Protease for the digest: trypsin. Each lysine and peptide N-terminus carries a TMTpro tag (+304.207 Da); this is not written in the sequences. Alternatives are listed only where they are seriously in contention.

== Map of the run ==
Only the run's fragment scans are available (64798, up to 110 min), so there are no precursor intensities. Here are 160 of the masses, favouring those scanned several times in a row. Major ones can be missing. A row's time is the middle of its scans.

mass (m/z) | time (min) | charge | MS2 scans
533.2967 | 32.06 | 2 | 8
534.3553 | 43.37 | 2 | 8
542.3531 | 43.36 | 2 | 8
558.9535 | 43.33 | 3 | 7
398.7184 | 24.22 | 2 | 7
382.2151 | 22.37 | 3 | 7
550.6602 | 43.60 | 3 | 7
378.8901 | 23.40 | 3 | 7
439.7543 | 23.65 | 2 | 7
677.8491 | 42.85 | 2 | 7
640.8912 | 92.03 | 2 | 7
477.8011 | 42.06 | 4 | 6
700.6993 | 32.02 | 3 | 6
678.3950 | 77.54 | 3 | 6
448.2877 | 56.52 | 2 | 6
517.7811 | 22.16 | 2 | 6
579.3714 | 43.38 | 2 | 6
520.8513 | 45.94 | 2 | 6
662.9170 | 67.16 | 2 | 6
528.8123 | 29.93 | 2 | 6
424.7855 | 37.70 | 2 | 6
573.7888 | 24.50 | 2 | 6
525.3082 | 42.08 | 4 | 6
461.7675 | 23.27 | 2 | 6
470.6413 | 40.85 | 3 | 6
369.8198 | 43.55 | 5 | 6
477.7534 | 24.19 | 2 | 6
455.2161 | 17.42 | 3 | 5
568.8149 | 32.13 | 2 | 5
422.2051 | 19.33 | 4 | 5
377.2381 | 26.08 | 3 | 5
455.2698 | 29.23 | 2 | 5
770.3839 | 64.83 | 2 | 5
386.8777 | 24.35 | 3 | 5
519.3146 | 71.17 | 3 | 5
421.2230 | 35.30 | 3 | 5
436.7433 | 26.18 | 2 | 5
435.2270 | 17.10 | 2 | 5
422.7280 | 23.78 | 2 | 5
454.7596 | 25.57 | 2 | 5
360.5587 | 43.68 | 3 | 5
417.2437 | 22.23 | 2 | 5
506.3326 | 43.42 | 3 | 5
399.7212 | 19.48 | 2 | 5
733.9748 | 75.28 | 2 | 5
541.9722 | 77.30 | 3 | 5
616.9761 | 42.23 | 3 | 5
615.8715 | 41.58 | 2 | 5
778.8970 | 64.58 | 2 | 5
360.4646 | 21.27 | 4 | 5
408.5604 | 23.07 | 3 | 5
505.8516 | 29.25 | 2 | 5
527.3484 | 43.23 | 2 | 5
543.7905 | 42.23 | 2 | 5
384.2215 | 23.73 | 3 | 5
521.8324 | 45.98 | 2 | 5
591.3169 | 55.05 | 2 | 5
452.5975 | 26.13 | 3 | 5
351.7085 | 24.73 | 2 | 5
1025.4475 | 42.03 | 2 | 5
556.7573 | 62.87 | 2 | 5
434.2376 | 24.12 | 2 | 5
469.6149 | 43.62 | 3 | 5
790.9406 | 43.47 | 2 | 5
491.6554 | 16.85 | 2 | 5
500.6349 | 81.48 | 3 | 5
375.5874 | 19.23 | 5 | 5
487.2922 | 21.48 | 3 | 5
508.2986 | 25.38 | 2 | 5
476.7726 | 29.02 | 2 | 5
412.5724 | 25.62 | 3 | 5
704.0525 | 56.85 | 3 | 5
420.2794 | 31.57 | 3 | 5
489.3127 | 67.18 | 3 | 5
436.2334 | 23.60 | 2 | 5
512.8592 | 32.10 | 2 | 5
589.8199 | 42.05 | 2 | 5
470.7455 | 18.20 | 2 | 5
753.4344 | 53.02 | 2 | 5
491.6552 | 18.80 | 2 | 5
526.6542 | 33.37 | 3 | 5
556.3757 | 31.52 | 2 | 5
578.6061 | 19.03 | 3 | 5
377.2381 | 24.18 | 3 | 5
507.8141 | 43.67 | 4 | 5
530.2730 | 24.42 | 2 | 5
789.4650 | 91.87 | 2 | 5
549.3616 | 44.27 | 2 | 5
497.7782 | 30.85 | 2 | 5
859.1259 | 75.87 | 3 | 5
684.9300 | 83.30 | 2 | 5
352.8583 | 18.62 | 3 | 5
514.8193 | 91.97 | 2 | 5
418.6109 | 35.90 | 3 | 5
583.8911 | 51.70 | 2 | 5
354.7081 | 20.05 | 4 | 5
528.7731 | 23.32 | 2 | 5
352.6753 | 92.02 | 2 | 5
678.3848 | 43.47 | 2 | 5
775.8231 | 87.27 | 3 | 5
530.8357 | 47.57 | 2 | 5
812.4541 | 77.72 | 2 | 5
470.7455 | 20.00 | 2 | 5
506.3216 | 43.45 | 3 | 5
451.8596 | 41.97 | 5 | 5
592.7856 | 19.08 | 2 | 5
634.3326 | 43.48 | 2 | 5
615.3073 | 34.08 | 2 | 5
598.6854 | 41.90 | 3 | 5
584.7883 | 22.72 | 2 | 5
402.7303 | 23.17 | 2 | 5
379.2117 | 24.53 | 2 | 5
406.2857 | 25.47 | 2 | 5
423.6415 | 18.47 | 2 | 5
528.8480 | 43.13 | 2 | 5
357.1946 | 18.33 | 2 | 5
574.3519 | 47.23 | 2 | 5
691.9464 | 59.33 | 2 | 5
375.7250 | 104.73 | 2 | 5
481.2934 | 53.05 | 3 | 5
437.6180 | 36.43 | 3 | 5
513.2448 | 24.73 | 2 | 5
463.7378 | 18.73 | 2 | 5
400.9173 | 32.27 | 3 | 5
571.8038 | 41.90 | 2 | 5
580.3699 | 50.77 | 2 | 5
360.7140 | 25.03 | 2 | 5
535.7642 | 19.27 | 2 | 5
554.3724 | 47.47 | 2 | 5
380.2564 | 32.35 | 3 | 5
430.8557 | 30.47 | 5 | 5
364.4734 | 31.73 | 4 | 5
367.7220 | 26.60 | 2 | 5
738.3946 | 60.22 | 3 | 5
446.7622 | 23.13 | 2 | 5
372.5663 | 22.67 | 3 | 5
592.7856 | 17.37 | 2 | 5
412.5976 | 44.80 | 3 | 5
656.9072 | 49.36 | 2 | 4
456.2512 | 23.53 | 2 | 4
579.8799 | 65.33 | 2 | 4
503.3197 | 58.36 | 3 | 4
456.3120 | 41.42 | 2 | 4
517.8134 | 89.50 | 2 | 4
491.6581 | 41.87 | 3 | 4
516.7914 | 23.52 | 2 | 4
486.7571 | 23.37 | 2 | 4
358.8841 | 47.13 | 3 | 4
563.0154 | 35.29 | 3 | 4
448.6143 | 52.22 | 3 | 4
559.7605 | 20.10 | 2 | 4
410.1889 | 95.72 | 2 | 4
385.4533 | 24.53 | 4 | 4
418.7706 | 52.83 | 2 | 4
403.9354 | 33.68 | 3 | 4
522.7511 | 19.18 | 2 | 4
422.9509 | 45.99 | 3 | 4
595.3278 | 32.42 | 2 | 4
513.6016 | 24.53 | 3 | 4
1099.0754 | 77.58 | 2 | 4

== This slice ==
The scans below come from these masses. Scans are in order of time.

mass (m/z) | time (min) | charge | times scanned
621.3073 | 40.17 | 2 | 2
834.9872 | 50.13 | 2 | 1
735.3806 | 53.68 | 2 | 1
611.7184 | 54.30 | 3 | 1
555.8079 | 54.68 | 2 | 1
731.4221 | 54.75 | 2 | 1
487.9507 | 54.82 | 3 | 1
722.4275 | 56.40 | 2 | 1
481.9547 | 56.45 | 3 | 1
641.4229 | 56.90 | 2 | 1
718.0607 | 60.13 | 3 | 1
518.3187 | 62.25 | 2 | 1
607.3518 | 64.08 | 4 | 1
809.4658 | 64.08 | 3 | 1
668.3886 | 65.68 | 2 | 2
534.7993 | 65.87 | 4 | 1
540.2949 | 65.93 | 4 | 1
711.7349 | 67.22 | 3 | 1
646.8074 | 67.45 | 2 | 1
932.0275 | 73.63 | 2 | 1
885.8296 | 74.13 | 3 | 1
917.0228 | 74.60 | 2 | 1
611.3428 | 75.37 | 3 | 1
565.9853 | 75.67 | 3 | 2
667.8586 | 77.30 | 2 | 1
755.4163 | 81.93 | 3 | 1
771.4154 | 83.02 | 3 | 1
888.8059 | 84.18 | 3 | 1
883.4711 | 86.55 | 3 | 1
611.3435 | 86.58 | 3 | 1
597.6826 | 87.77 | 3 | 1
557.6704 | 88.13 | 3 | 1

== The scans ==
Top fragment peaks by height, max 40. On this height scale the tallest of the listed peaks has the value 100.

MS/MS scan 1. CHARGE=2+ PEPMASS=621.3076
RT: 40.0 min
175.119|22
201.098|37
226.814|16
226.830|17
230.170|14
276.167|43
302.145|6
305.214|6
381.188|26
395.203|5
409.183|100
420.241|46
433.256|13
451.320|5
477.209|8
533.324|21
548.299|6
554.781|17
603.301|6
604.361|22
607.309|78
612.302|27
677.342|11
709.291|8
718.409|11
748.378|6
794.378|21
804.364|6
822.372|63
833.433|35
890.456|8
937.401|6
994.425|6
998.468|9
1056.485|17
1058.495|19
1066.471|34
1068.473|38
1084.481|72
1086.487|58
Marked peaks:
175.119 → y1+
276.167 → y2+
822.372 → y6+
420.241 → b1+
548.299 → b2+
677.342 → b3+
748.378 → b4+
477.209 → y3-NH3+
804.364 → y6-H2O+
612.302 → p-H2O++
305.214 → cleaved tag
Peptide candidates:
- DQEAW(+31.99)TR (confidence 90%)

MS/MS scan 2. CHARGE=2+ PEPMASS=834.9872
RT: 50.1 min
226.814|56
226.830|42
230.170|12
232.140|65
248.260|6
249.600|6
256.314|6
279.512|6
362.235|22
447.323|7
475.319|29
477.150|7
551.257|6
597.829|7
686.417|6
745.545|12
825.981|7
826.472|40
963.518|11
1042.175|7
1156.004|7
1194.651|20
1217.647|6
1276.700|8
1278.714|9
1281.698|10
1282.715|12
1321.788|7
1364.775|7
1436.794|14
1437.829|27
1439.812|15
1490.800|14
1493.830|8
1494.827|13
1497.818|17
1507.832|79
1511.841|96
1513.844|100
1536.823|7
Marked peaks:
232.140 → y2+
551.257 → y5+
1194.651 → y8+
597.829 → y8++
362.235 → b1+
475.319 → b2+
686.417 → b4+
1437.829 → b8+
447.323 → a2+
825.981 → p-H2O++
826.472 → p-NH3++
963.518 → internal-PNKGFD
Peptide candidates:
- GLPNKGFDGR (confidence 99%)

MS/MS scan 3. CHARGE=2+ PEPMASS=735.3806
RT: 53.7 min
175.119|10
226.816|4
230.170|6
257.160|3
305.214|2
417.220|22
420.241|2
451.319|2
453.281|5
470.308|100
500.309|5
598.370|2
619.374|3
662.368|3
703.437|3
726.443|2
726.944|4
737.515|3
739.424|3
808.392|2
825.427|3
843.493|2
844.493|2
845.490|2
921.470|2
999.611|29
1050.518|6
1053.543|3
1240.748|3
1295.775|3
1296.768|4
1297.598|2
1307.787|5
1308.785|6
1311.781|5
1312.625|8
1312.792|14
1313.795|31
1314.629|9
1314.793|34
Marked peaks:
175.119 → y1+
417.220 → y4+
808.392 → y7+
921.470 → y8+
1050.518 → y9+
420.241 → b1+
662.368 → b3+
825.427 → b4+
1053.543 → b6+
305.214 → cleaved tag
Peptide candidates:
- DELYLDGNAR (confidence 90%)

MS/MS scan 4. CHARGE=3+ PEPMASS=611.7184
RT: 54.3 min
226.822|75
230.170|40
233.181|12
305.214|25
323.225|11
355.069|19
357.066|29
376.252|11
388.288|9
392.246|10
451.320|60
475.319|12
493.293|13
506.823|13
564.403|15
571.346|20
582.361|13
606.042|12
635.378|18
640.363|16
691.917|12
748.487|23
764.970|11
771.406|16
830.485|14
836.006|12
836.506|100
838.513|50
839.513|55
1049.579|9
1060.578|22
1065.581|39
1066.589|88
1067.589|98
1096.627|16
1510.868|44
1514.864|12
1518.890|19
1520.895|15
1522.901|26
Marked peaks:
451.320 → y1+
564.403 → y2+
1096.627 → y6+
506.823 → b3++
571.346 → b4++
635.378 → b5++
691.917 → b6++
606.042 → p-NH3+++
305.214 → cleaved tag
Peptide candidates:
- KFQEQLK (confidence 90%)

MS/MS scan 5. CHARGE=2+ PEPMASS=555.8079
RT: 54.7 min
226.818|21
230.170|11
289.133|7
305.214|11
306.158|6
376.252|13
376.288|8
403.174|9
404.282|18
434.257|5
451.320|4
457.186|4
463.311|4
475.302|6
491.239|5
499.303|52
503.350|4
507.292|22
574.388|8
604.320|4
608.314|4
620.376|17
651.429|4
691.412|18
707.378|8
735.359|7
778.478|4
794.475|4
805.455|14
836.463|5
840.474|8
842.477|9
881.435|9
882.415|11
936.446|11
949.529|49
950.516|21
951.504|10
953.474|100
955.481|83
Marked peaks:
306.158 → y2+
491.239 → y4+
604.320 → y5+
735.359 → y6+
376.252 → b1+
507.292 → b2+
620.376 → b3+
691.412 → b4+
805.455 → b5+
289.133 → y2-NH3+
403.174 → y3-NH3+
305.214 → cleaved tag
Peptide candidates:
- AMLANMR (confidence 99%)
Probably mixed in: VVAFGASR (2+), giving b2+ 503.350, b3+ 574.388, y6+ 608.314, y7+ 707.378, b5+ 778.478

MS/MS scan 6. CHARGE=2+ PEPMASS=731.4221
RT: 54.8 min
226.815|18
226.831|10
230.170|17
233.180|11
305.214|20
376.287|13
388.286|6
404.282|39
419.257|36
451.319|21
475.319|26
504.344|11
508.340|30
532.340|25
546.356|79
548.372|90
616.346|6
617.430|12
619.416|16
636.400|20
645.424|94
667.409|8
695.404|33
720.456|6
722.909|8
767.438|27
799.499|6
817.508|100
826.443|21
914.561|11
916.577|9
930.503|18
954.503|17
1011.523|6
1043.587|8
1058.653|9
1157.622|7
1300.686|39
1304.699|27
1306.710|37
Marked peaks:
451.319 → y1+
508.340 → y2+
636.400 → y3+
767.438 → y4+
930.503 → y5+
1043.587 → y6+
419.257 → b1+
532.340 → b2+
695.404 → b3+
826.443 → b4+
954.503 → b5+
1011.523 → b6+
504.344 → a2+
667.409 → a3+
722.909 → p-NH3++
305.214 → cleaved tag
Peptide candidates:
- NLYMQGK (confidence 99%)
Probably mixed in: VAAVPTAPK (2+), giving b2+ 475.319, b3+ 546.356, y2+ 548.372, b4+ 645.424, y4+ 720.456, y5+ 817.508, b7+ 914.561, y6+ 916.577, y8+ 1058.653

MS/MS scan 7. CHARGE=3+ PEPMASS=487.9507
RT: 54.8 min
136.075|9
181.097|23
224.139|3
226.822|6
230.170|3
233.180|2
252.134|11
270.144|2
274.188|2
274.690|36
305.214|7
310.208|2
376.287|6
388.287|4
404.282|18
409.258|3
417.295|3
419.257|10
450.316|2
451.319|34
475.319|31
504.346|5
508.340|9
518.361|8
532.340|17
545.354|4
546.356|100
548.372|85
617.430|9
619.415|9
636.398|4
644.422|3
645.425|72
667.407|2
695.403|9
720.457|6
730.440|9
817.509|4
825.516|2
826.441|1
The same neutral mass as scan 6, in a different charge state and at about the same time. The peaks in common include scan 6's b1+, b2+, b3+, b4+, y1+, y2+ and y3+.
Marked peaks:
451.319 → y1+
508.340 → y2+
636.398 → y3+
419.257 → b1+
532.340 → b2+
695.403 → b3+
826.441 → b4+
504.346 → a2+
667.407 → a3+
136.075 → immonium Y
305.214 → cleaved tag
Peptide candidates:
- NLYMQGK (confidence 98%)
Probably mixed in: VAAVPTAPK (3+), giving b2+ 475.319, b3+ 546.356, y2+ 548.372, b4+ 645.425, y4+ 720.457, y5+ 817.509

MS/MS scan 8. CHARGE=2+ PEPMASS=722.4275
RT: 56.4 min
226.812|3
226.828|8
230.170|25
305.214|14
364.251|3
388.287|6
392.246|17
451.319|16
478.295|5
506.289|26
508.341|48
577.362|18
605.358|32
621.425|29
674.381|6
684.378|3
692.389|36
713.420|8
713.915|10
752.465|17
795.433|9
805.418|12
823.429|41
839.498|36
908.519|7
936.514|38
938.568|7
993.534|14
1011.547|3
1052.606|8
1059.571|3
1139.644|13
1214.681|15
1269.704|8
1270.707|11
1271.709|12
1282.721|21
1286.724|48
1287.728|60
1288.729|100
Marked peaks:
451.319 → y1+
508.341 → y2+
621.425 → y3+
752.465 → y4+
839.498 → y5+
938.568 → y6+
1052.606 → y7+
392.246 → b1+
506.289 → b2+
605.358 → b3+
692.389 → b4+
823.429 → b5+
936.514 → b6+
993.534 → b7+
674.381 → b4-H2O+
805.418 → b5-H2O+
364.251 → a1+
478.295 → a2+
577.362 → a3+
795.433 → a5+
908.519 → a6+
713.420 → p-H2O++
713.915 → p-NH3++
305.214 → cleaved tag
Peptide candidates:
- SNVSMLGK (confidence 99%)

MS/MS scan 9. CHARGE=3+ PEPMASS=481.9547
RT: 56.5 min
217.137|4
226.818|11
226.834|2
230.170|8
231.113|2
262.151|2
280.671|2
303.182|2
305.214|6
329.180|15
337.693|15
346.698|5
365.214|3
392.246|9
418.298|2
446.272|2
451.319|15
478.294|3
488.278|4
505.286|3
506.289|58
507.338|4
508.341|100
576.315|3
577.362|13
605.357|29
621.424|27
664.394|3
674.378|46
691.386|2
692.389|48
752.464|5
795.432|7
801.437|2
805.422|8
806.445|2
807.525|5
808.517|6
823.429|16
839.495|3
Same neutral mass as scan 8, at another charge and at about the same time. Shared peaks include scan 8's b3+, b4+, b5+, y1+, y2+, y3+, y4+ and y5+.
Marked peaks:
451.319 → y1+
508.341 → y2+
621.424 → y3+
752.464 → y4+
839.495 → y5+
392.246 → b1+
506.289 → b2+
605.357 → b3+
692.389 → b4+
823.429 → b5+
488.278 → b2-H2O+
674.378 → b4-H2O+
805.422 → b5-H2O+
478.294 → a2+
577.362 → a3+
664.394 → a4+
795.432 → a5+
305.214 → cleaved tag
Peptide candidates:
- SNVSMLGK (confidence 99%)

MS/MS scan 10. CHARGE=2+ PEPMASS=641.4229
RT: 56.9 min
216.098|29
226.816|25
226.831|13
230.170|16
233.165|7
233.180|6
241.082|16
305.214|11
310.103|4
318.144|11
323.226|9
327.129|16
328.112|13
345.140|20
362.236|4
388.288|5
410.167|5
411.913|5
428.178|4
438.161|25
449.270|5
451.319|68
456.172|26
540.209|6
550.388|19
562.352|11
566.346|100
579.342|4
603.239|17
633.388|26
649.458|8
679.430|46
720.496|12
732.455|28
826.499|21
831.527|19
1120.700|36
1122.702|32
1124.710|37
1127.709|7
Marked peaks:
451.319 → y1+
550.388 → y2+
649.458 → y3+
720.496 → y4+
362.236 → b1+
449.270 → b2+
562.352 → b3+
633.388 → b4+
732.455 → b5+
831.527 → b6+
305.214 → cleaved tag
Peptide candidates:
- GSLAVVK (confidence 99%)

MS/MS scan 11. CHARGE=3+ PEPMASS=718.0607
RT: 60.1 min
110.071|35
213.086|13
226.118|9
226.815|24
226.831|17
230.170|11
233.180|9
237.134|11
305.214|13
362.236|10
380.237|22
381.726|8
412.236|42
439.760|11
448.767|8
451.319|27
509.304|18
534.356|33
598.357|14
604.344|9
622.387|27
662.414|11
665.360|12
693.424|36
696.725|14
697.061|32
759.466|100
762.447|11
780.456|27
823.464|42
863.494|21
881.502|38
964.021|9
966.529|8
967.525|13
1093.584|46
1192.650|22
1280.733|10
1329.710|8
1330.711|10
Marked peaks:
451.319 → y1+
598.357 → y2+
823.464 → y4+
412.236 → y4++
362.236 → b1+
509.304 → b2+
622.387 → b3+
693.424 → b4+
780.456 → b5+
881.502 → b6+
1093.584 → b8+
1192.650 → b9+
1329.710 → b10+
665.360 → b10++
534.356 → y2-CH4SO+
662.414 → y3-CH4SO+
759.466 → y4-CH4SO+
380.237 → y4-CH4SO++
762.447 → b5-H2O+
863.494 → b6-H2O+
696.725 → p-CH4SO+++
213.086 → internal-PD
226.118 → internal-PQ
237.134 → internal-VH
110.071 → immonium H
305.214 → cleaved tag
697.061 → p-CH4SO+++ M+1
1330.711 → b10+ M+1
Peptide candidates:
- GFLASTPDVHPQM(+15.99)K (confidence 99%)

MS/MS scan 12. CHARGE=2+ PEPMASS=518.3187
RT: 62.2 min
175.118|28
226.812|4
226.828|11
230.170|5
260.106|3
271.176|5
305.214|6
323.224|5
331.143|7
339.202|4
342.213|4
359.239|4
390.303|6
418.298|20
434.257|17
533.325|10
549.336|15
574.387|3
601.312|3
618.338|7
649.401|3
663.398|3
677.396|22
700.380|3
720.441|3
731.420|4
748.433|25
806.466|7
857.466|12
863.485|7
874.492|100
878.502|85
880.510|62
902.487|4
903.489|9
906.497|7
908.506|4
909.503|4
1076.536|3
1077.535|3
Marked peaks:
175.118 → y1+
359.239 → y3+
618.338 → y6+
418.298 → b1+
549.336 → b2+
677.396 → b4+
748.433 → b5+
271.176 → y2-NH3+
342.213 → y3-NH3+
601.312 → y6-NH3+
390.303 → a1+
649.401 → a4+
720.441 → a5+
260.106 → internal-MGA
331.143 → internal-MGAA
305.214 → cleaved tag
Peptide candidates:
- IMGAALR (confidence 98%)

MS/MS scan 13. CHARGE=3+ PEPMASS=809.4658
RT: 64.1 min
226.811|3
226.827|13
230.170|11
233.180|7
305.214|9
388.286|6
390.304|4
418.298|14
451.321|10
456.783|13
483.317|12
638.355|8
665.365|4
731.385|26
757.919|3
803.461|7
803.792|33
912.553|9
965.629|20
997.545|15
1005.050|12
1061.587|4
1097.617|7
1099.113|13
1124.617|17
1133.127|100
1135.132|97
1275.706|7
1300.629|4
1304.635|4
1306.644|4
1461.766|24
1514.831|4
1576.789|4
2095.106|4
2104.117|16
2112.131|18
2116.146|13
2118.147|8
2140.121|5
Marked peaks:
451.321 → y1+
912.553 → y5+
456.783 → y5++
1275.706 → y8+
638.355 → y8++
1461.766 → y10+
731.385 → y10++
1576.789 → y11+
1005.050 → y12++
418.298 → b1+
965.629 → b3+
483.317 → b3++
1514.831 → b8+
757.919 → b8++
390.304 → a1+
803.461 → p-H2O+++
803.792 → p-NH3+++
305.214 → cleaved tag
Peptide candidates:
- IKDGESFESAFRK (confidence 99%)

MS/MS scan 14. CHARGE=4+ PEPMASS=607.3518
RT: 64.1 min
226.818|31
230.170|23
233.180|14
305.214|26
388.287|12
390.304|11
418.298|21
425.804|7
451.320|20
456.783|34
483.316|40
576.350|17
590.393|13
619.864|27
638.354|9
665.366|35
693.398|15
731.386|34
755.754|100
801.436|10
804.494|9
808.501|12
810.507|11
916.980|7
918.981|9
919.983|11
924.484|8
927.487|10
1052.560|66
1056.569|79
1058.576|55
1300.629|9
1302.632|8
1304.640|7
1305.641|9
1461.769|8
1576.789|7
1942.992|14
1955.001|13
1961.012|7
Same neutral mass as scan 13, at another charge and at about the same time. Recurring here: that scan's b1+, b3++, y1+, y5++, y8++, y10+, y10++ and y11+.
Marked peaks:
451.320 → y1+
456.783 → y5++
638.354 → y8++
1461.769 → y10+
731.386 → y10++
1576.789 → y11+
418.298 → b1+
425.804 → b2++
483.316 → b3++
576.350 → b5++
619.864 → b6++
693.398 → b7++
801.436 → b9++
590.393 → y2-NH3+
808.501 → y4-NH3+
390.304 → a1+
305.214 → cleaved tag
Peptide candidates:
- IKDGESFESAFRK (confidence 99%)

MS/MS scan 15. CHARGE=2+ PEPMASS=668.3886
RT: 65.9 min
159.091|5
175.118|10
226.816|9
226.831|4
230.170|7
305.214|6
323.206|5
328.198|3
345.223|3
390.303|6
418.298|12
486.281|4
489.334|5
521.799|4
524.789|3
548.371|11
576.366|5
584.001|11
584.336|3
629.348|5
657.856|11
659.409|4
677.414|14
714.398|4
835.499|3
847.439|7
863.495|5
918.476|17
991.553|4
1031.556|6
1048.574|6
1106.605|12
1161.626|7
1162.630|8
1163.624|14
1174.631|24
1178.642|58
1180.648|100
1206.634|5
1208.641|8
Marked peaks:
175.118 → y1+
345.223 → y3+
847.439 → y7+
918.476 → y8+
418.298 → b1+
489.334 → b2+
576.366 → b3+
677.414 → b4+
863.495 → b5+
991.553 → b6+
1048.574 → b7+
328.198 → y3-NH3+
659.409 → b4-H2O+
390.303 → a1+
548.371 → a3+
835.499 → a5+
159.091 → immonium W
305.214 → cleaved tag
Peptide candidates:
- LASTWQGIR (confidence 99%)

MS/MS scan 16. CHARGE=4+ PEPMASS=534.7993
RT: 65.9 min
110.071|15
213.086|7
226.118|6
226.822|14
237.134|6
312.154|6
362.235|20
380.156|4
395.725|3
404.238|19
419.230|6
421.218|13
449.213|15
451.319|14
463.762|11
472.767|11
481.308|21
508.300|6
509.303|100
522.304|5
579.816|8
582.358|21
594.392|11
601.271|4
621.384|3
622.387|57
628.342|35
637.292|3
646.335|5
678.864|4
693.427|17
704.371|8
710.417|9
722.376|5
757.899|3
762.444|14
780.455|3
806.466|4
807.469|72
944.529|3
Against scan 11, the neutral mass is about 15.99 Da lighter. Recurring here: scan 11's b1+, b2+, b3+, b4+, b5+ and y1+. Moved by the same mass, divided by the ion's charge: scan 11's y2+ to 582.358, y4+ to 807.469, y4++ to 404.238.
Marked peaks:
451.319 → y1+
582.358 → y2+
710.417 → y3+
807.469 → y4+
404.238 → y4++
944.529 → y5+
472.767 → y5++
522.304 → y6++
579.816 → y7++
628.342 → y8++
419.230 → y8+++
678.864 → y9++
722.376 → y10++
757.899 → y11++
362.235 → b1+
509.303 → b2+
622.387 → b3+
693.427 → b4+
780.455 → b5+
395.725 → y4-NH3++
762.444 → b5-H2O+
481.308 → a2+
594.392 → a3+
213.086 → internal-PD
226.118 → internal-PQ
237.134 → internal-VH
312.154 → internal-PDV
449.213 → internal-PDVH
110.071 → immonium H
Peptide candidates:
- GFLASTPDVHPQMK (confidence 99%)

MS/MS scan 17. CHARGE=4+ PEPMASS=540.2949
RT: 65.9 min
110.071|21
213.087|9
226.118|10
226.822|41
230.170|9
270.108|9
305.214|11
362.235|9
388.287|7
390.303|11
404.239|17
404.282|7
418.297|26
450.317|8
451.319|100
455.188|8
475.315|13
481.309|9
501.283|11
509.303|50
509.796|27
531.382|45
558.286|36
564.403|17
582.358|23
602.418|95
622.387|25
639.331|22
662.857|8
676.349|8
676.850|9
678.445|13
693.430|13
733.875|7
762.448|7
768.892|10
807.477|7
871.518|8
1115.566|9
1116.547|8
Compared with scan 16, this peptide measures about 21.98 Da heavier. The peaks in common include that scan's b1+, b2+, b3+, b4+, y1+, y2+, y4+ and y4++. Shifted by that mass, divided by the ion's charge: scan 16's y8++ to 639.331, y11++ to 768.892.
Marked peaks:
451.319 → y1+
582.358 → y2+
807.477 → y4+
404.239 → y4++
639.331 → y8++
768.892 → y11++
362.235 → b1+
509.303 → b2+
622.387 → b3+
693.430 → b4+
1115.566 → b8+
676.349 → b10++
762.448 → b5-H2O+
481.309 → a2+
226.118 → internal-PQ
110.071 → immonium H
305.214 → cleaved tag
676.850 → b10++ M+1
Peptide candidates:
- GFLASTPDVHPQMK and a sodium ion in place of a proton (+21.982 Da), position not fixed by the fragments (confidence 90%)

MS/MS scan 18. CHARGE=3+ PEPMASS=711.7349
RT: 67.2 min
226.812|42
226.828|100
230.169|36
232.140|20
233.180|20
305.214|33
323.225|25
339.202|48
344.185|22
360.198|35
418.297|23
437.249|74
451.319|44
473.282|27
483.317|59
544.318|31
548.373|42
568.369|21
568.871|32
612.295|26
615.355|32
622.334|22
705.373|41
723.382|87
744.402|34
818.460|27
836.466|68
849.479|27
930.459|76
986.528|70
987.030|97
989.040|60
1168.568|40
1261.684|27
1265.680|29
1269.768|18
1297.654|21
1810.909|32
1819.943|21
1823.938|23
Marked peaks:
437.249 → y3+
1168.568 → y12+
418.297 → b1+
483.317 → b3++
568.369 → b5++
305.214 → cleaved tag
Peptide candidates:
- LKDVAGFGGGADYVR (confidence 90%)

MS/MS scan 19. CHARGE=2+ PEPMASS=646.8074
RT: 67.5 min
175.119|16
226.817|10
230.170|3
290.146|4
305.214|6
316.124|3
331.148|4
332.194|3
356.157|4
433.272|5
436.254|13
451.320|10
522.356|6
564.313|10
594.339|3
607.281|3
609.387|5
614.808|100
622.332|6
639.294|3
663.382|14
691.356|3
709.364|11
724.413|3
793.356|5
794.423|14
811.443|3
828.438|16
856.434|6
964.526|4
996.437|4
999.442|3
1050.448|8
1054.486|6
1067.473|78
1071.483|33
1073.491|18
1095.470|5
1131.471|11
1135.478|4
Marked peaks:
175.119 → y1+
290.146 → y2+
436.254 → b1+
622.332 → b2+
709.364 → b3+
856.434 → b4+
607.281 → y5-CH4SO+
793.356 → y6-CH4SO+
691.356 → b3-H2O+
594.339 → a2+
828.438 → a4+
614.808 → p-CH4SO++
305.214 → cleaved tag
Peptide candidates:
- MWSFM(+15.99)DR (confidence 90%)
Probably mixed in: QMVMIGYSDSAK (3+), giving y1+ 451.320, y2+ 522.356, b2+ 564.313, y3+ 609.387, b3+ 663.382, y4+ 724.413, b4+ 794.423, y5+ 811.443, b6+ 964.526

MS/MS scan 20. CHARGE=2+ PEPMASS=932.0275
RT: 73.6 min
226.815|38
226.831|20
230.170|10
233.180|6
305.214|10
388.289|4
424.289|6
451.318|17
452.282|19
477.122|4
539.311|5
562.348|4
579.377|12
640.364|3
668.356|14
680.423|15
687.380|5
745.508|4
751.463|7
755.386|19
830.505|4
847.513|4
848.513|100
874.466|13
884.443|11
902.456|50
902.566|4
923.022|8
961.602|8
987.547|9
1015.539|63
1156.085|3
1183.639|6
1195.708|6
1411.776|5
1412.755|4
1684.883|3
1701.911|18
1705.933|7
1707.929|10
Marked peaks:
451.318 → y1+
579.377 → y2+
680.423 → y3+
751.463 → y4+
848.513 → y5+
961.602 → y6+
1195.708 → y8+
1411.776 → y10+
452.282 → b1+
539.311 → b2+
668.356 → b3+
755.386 → b4+
902.456 → b5+
1015.539 → b6+
1183.639 → b8+
562.348 → y2-NH3+
830.505 → y5-H2O+
884.443 → b5-H2O+
424.289 → a1+
640.364 → a3+
874.466 → a5+
987.547 → a6+
923.022 → p-H2O++
305.214 → cleaved tag
Peptide candidates:
- FSESFIPATQK (confidence 99%)

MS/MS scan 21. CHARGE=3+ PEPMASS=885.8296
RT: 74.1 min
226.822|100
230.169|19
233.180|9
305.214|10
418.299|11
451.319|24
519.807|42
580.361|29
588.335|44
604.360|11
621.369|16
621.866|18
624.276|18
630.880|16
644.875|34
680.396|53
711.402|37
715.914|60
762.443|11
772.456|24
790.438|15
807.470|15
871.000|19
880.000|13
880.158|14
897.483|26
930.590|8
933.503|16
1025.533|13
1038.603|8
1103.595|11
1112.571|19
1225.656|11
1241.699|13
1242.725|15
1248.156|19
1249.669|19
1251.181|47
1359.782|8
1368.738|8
Marked peaks:
451.319 → y1+
580.361 → y2+
711.402 → y3+
897.483 → y4+
1025.533 → y5+
1112.571 → y6+
1225.656 → y7+
1038.603 → b4+
519.807 → b4++
588.335 → b5++
644.875 → b6++
1359.782 → b7+
680.396 → b7++
715.914 → b8++
772.456 → b9++
880.000 → b11++
871.000 → b11-H2O++
880.158 → p-NH3+++
305.214 → cleaved tag
Peptide candidates:
- GEKDHLAALSQWMEK (confidence 99%)

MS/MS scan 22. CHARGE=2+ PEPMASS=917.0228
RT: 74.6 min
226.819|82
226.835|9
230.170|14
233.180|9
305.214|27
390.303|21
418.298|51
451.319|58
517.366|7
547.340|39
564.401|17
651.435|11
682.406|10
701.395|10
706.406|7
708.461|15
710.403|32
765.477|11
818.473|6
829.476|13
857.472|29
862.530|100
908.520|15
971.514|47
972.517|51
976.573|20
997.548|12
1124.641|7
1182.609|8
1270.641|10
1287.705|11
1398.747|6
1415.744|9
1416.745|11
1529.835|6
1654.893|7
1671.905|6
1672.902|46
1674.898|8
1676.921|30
Marked peaks:
451.319 → y1+
564.401 → y2+
651.435 → y3+
708.461 → y4+
765.477 → y5+
862.530 → y6+
976.573 → y7+
1415.744 → y10+
418.298 → b1+
547.340 → b2+
710.403 → b3+
857.472 → b4+
971.514 → b5+
1182.609 → b8+
390.303 → a1+
682.406 → a3+
829.476 → a4+
305.214 → cleaved tag
972.517 → b5+ M+1
1416.745 → y10+ M+1
Peptide candidates:
- IEYFNPGGSIK (confidence 99%)

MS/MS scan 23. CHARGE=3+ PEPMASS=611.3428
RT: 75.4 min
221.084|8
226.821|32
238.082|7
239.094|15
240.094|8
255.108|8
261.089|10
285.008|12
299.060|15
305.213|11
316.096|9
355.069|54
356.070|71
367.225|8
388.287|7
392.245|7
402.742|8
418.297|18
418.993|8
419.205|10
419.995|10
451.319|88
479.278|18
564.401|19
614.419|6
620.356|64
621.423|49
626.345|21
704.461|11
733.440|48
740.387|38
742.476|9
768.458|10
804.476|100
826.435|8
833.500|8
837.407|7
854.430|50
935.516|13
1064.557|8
Marked peaks:
451.319 → y1+
564.401 → y2+
621.423 → y3+
768.458 → y4+
418.297 → b1+
620.356 → b3+
733.440 → b4+
804.476 → b5+
935.516 → b6+
1064.557 → b7+
704.461 → y4-CH4SO+
833.500 → y5-CH4SO+
261.089 → internal-ME
305.213 → cleaved tag
Peptide candidates:
- LSDLAMEM(+15.99)GLK (confidence 99%)

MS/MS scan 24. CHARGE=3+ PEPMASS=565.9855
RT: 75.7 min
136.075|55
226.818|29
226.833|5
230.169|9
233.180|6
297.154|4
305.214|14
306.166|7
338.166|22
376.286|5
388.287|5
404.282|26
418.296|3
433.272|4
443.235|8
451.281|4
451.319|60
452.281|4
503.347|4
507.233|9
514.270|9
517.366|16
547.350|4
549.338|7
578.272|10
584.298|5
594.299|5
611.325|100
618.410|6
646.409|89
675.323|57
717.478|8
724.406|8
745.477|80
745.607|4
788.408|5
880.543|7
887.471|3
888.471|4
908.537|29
Marked peaks:
507.233 → y4+
578.272 → y5+
675.323 → y6+
338.166 → y6++
788.408 → y7+
404.282 → b1+
517.366 → b2+
646.409 → b3+
745.477 → b4+
908.537 → b5+
443.235 → y4-CH4SO+
514.270 → y5-CH4SO+
611.325 → y6-CH4SO+
306.166 → y6-CH4SO++
724.406 → y7-CH4SO+
887.471 → y8-CH4SO+
376.286 → a1+
618.410 → a3+
717.478 → a4+
880.543 → a5+
297.154 → internal-PAQ
136.075 → immonium Y
305.214 → cleaved tag
888.471 → y8-CH4SO+ M+1
Peptide candidates:
- VLEVYLPAQM(+15.99)GR (confidence 99%)

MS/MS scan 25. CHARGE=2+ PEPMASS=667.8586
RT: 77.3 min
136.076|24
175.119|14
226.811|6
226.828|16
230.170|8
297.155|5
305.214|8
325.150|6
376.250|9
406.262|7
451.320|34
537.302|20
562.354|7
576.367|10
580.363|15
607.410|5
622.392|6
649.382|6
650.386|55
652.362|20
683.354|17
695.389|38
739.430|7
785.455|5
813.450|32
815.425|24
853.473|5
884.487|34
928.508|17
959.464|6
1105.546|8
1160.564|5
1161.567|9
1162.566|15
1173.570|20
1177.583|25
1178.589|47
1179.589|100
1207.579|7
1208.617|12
Marked peaks:
175.119 → y1+
683.354 → y5+
959.464 → y7+
376.250 → b1+
652.362 → b3+
815.425 → b4+
928.508 → b5+
136.076 → immonium Y
305.214 → cleaved tag
Peptide candidates:
- AFEYLMTR (confidence 99%)

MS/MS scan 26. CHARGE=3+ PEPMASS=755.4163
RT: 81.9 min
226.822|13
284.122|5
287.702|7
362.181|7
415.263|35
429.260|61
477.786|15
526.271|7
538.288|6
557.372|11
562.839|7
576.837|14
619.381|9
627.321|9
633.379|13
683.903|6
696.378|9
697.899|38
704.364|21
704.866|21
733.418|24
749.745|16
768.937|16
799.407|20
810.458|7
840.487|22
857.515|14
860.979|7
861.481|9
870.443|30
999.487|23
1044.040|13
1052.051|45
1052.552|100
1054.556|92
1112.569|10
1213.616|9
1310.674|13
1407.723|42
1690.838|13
Marked peaks:
526.271 → y4+
627.321 → y5+
799.407 → y7+
870.443 → y8+
999.487 → y9+
1112.569 → y10+
1213.616 → y11+
1310.674 → y12+
1407.723 → y13+
704.364 → y13++
1690.838 → y16+
287.702 → b2++
857.515 → b5+
429.260 → b5++
477.786 → b6++
576.837 → b8++
633.379 → b9++
697.899 → b10++
733.418 → b11++
768.937 → b12++
362.181 → y3-NH3+
557.372 → b2-NH3+
840.487 → b5-NH3+
810.458 → b13-H2O++
860.979 → b14-H2O++
749.745 → p-NH3+++
284.122 → internal-PGE
538.288 → internal-PPTLE
704.866 → y13++ M+1
861.481 → b14-H2O++ M+1
Peptide candidates:
- LRPGEPPTLEAATTFFGR (confidence 99%)

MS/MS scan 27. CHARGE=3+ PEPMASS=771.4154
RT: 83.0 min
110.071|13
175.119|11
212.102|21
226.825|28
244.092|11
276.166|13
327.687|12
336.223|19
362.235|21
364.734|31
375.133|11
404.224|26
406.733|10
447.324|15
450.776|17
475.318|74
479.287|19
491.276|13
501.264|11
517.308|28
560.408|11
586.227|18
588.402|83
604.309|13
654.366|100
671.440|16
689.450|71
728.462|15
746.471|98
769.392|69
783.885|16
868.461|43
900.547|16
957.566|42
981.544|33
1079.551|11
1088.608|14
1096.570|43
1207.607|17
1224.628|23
Marked peaks:
175.119 → y1+
276.166 → y2+
404.224 → y3+
517.308 → y4+
654.366 → y5+
327.687 → y5++
769.392 → y6+
868.461 → y7+
981.544 → y8+
491.276 → y8++
1096.570 → y9+
1224.628 → y10+
783.885 → y14++
362.235 → b1+
475.318 → b2+
588.402 → b3+
689.450 → b4+
746.471 → b5+
900.547 → b7+
957.566 → b8+
1088.608 → b9+
1079.551 → y9-NH3+
1207.607 → y10-NH3+
604.309 → y10-NH3++
671.440 → b4-H2O+
728.462 → b5-H2O+
447.324 → a2+
560.408 → a3+
212.102 → internal-GPG
244.092 → internal-QD
375.133 → internal-MQD
586.227 → internal-PGGMQD
110.071 → immonium H
Peptide candidates:
- GLLTGPGGMQDLVDHLQTR (confidence 99%)

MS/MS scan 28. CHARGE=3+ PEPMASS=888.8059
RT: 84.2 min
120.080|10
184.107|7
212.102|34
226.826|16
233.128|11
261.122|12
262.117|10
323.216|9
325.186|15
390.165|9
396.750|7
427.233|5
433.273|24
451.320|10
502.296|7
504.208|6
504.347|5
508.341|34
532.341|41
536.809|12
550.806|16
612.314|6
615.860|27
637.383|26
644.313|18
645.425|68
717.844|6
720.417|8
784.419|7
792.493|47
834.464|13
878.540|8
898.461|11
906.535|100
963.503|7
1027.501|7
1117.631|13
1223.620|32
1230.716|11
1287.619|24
Marked peaks:
451.320 → y1+
508.341 → y2+
637.383 → y3+
784.419 → y4+
898.461 → y5+
1027.501 → y6+
1287.619 → y8+
644.313 → y8++
717.844 → y9++
433.273 → b1+
532.341 → b2+
645.425 → b3+
792.493 → b4+
906.535 → b5+
1117.631 → b7+
1230.716 → b8+
720.417 → y4-CH4SO+
834.464 → y5-CH4SO+
963.503 → y6-CH4SO+
1223.620 → y8-CH4SO+
612.314 → y8-CH4SO++
504.347 → a2+
878.540 → a5+
184.107 → internal-NP-CO
212.102 → internal-NP
233.128 → internal-PY-CO
261.122 → internal-PY
262.117 → internal-FN
325.186 → internal-PNL
390.165 → internal-PYE
504.208 → internal-PYEN
120.080 → immonium F
Peptide candidates:
- QVIFNPNLFPYENM(+15.99)EGK (confidence 99%)

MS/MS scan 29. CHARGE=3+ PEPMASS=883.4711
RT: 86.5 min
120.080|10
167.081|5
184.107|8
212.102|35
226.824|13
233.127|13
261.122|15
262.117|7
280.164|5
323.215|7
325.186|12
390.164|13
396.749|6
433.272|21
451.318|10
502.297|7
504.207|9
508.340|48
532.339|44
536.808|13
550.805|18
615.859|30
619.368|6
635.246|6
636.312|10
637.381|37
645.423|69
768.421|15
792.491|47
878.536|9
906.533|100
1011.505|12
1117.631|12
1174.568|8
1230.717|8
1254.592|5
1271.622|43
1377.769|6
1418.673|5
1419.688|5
Against scan 28, the neutral mass is about 16.00 Da lighter. The peaks in common include that scan's b3+, b4+, b5+, b7+, b8+, y1+, y2+ and y3+. Shifted by that mass, divided by the ion's charge: that scan's y4+ to 768.421, y6+ to 1011.505, y8+ to 1271.622, y8++ to 636.312.
Marked peaks:
451.318 → y1+
508.340 → y2+
637.381 → y3+
768.421 → y4+
1011.505 → y6+
1174.568 → y7+
1271.622 → y8+
636.312 → y8++
433.272 → b1+
532.339 → b2+
645.423 → b3+
792.491 → b4+
906.533 → b5+
1117.631 → b7+
1230.717 → b8+
1377.769 → b9+
619.368 → y3-H2O+
1254.592 → y8-NH3+
878.536 → a5+
184.107 → internal-NP-CO
212.102 → internal-NP
233.127 → internal-PY-CO
261.122 → internal-PY
262.117 → internal-FN
325.186 → internal-PNL
390.164 → internal-PYE
504.207 → internal-PYEN
635.246 → internal-PYENM
120.080 → immonium F
Peptide candidates:
- QVIFNPNLFPYENMEGK (confidence 99%)

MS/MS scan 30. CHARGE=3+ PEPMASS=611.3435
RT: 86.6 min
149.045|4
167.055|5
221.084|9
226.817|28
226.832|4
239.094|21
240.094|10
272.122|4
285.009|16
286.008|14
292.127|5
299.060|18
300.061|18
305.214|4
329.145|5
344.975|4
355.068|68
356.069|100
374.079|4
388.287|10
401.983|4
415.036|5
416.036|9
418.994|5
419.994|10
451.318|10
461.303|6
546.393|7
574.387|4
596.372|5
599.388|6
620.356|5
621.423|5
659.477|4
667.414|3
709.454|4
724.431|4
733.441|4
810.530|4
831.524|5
Marked peaks:
451.318 → y1+
621.423 → y3+
620.356 → b3+
733.441 → b4+
546.393 → y2-H2O+
305.214 → cleaved tag
Peptide candidates:
- LSDLAM(+15.99)EMGLK (confidence 45%)
- LSDLAMEM(+15.99)GLK (confidence 45%)
The peaks do not settle the modification site.

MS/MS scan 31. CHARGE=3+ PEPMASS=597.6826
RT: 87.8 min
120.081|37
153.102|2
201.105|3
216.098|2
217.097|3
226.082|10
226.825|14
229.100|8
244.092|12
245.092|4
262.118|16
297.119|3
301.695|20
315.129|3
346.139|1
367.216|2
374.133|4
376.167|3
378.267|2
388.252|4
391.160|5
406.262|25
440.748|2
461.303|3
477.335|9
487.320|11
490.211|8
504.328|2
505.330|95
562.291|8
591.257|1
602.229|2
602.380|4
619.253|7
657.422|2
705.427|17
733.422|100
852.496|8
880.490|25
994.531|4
Marked peaks: no ion series assigned
Peptide candidates: unassigned

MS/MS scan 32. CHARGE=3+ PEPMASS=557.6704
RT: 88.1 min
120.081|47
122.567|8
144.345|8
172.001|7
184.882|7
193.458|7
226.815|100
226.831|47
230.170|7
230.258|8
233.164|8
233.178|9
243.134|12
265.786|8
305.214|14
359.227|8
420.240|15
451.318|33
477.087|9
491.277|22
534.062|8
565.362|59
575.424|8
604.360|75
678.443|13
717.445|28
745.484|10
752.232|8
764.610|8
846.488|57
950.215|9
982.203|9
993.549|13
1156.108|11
Marked peaks:
451.318 → y1+
565.362 → y2+
678.443 → y3+
420.240 → b1+
491.277 → b2+
604.360 → b3+
717.445 → b4+
846.488 → b5+
993.549 → b6+
243.134 → internal-LE
120.081 → immonium F
305.214 → cleaved tag
Peptide candidates:
- DAILEFLNK (confidence 99%)

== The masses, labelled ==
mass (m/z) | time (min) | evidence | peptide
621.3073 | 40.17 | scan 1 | DQEAW(+31.99)TR
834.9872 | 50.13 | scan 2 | GLPNKGFDGR
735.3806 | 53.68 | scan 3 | DELYLDGNAR
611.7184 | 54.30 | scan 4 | KFQEQLK
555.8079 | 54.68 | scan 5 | AMLANMR
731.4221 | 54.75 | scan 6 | NLYMQGK
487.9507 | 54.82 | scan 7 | NLYMQGK
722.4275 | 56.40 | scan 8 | SNVSMLGK
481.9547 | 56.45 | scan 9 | SNVSMLGK
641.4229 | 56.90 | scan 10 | GSLAVVK
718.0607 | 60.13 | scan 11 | GFLASTPDVHPQM(+15.99)K
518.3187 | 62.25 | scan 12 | IMGAALR
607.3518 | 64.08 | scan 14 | IKDGESFESAFRK
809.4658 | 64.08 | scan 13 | IKDGESFESAFRK
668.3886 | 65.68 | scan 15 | LASTWQGIR
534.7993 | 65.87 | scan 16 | GFLASTPDVHPQMK
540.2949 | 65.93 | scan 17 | GFLASTPDVHPQMK, carrying a sodium ion in place of a proton (+21.982 Da) at an undetermined site
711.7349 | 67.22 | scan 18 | LKDVAGFGGGADYVR
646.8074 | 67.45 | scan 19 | MWSFM(+15.99)DR
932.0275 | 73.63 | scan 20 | FSESFIPATQK
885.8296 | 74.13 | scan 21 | GEKDHLAALSQWMEK
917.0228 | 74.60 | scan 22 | IEYFNPGGSIK
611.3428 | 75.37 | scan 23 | LSDLAMEM(+15.99)GLK
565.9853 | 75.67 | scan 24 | VLEVYLPAQM(+15.99)GR
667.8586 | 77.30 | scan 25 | AFEYLMTR
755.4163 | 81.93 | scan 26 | LRPGEPPTLEAATTFFGR
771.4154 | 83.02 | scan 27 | GLLTGPGGMQDLVDHLQTR
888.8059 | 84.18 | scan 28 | QVIFNPNLFPYENM(+15.99)EGK
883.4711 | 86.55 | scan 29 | QVIFNPNLFPYENMEGK
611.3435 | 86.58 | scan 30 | LSDLAM(+15.99)EMGLK (site uncertain)
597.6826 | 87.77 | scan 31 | unknown
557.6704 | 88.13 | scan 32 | DAILEFLNK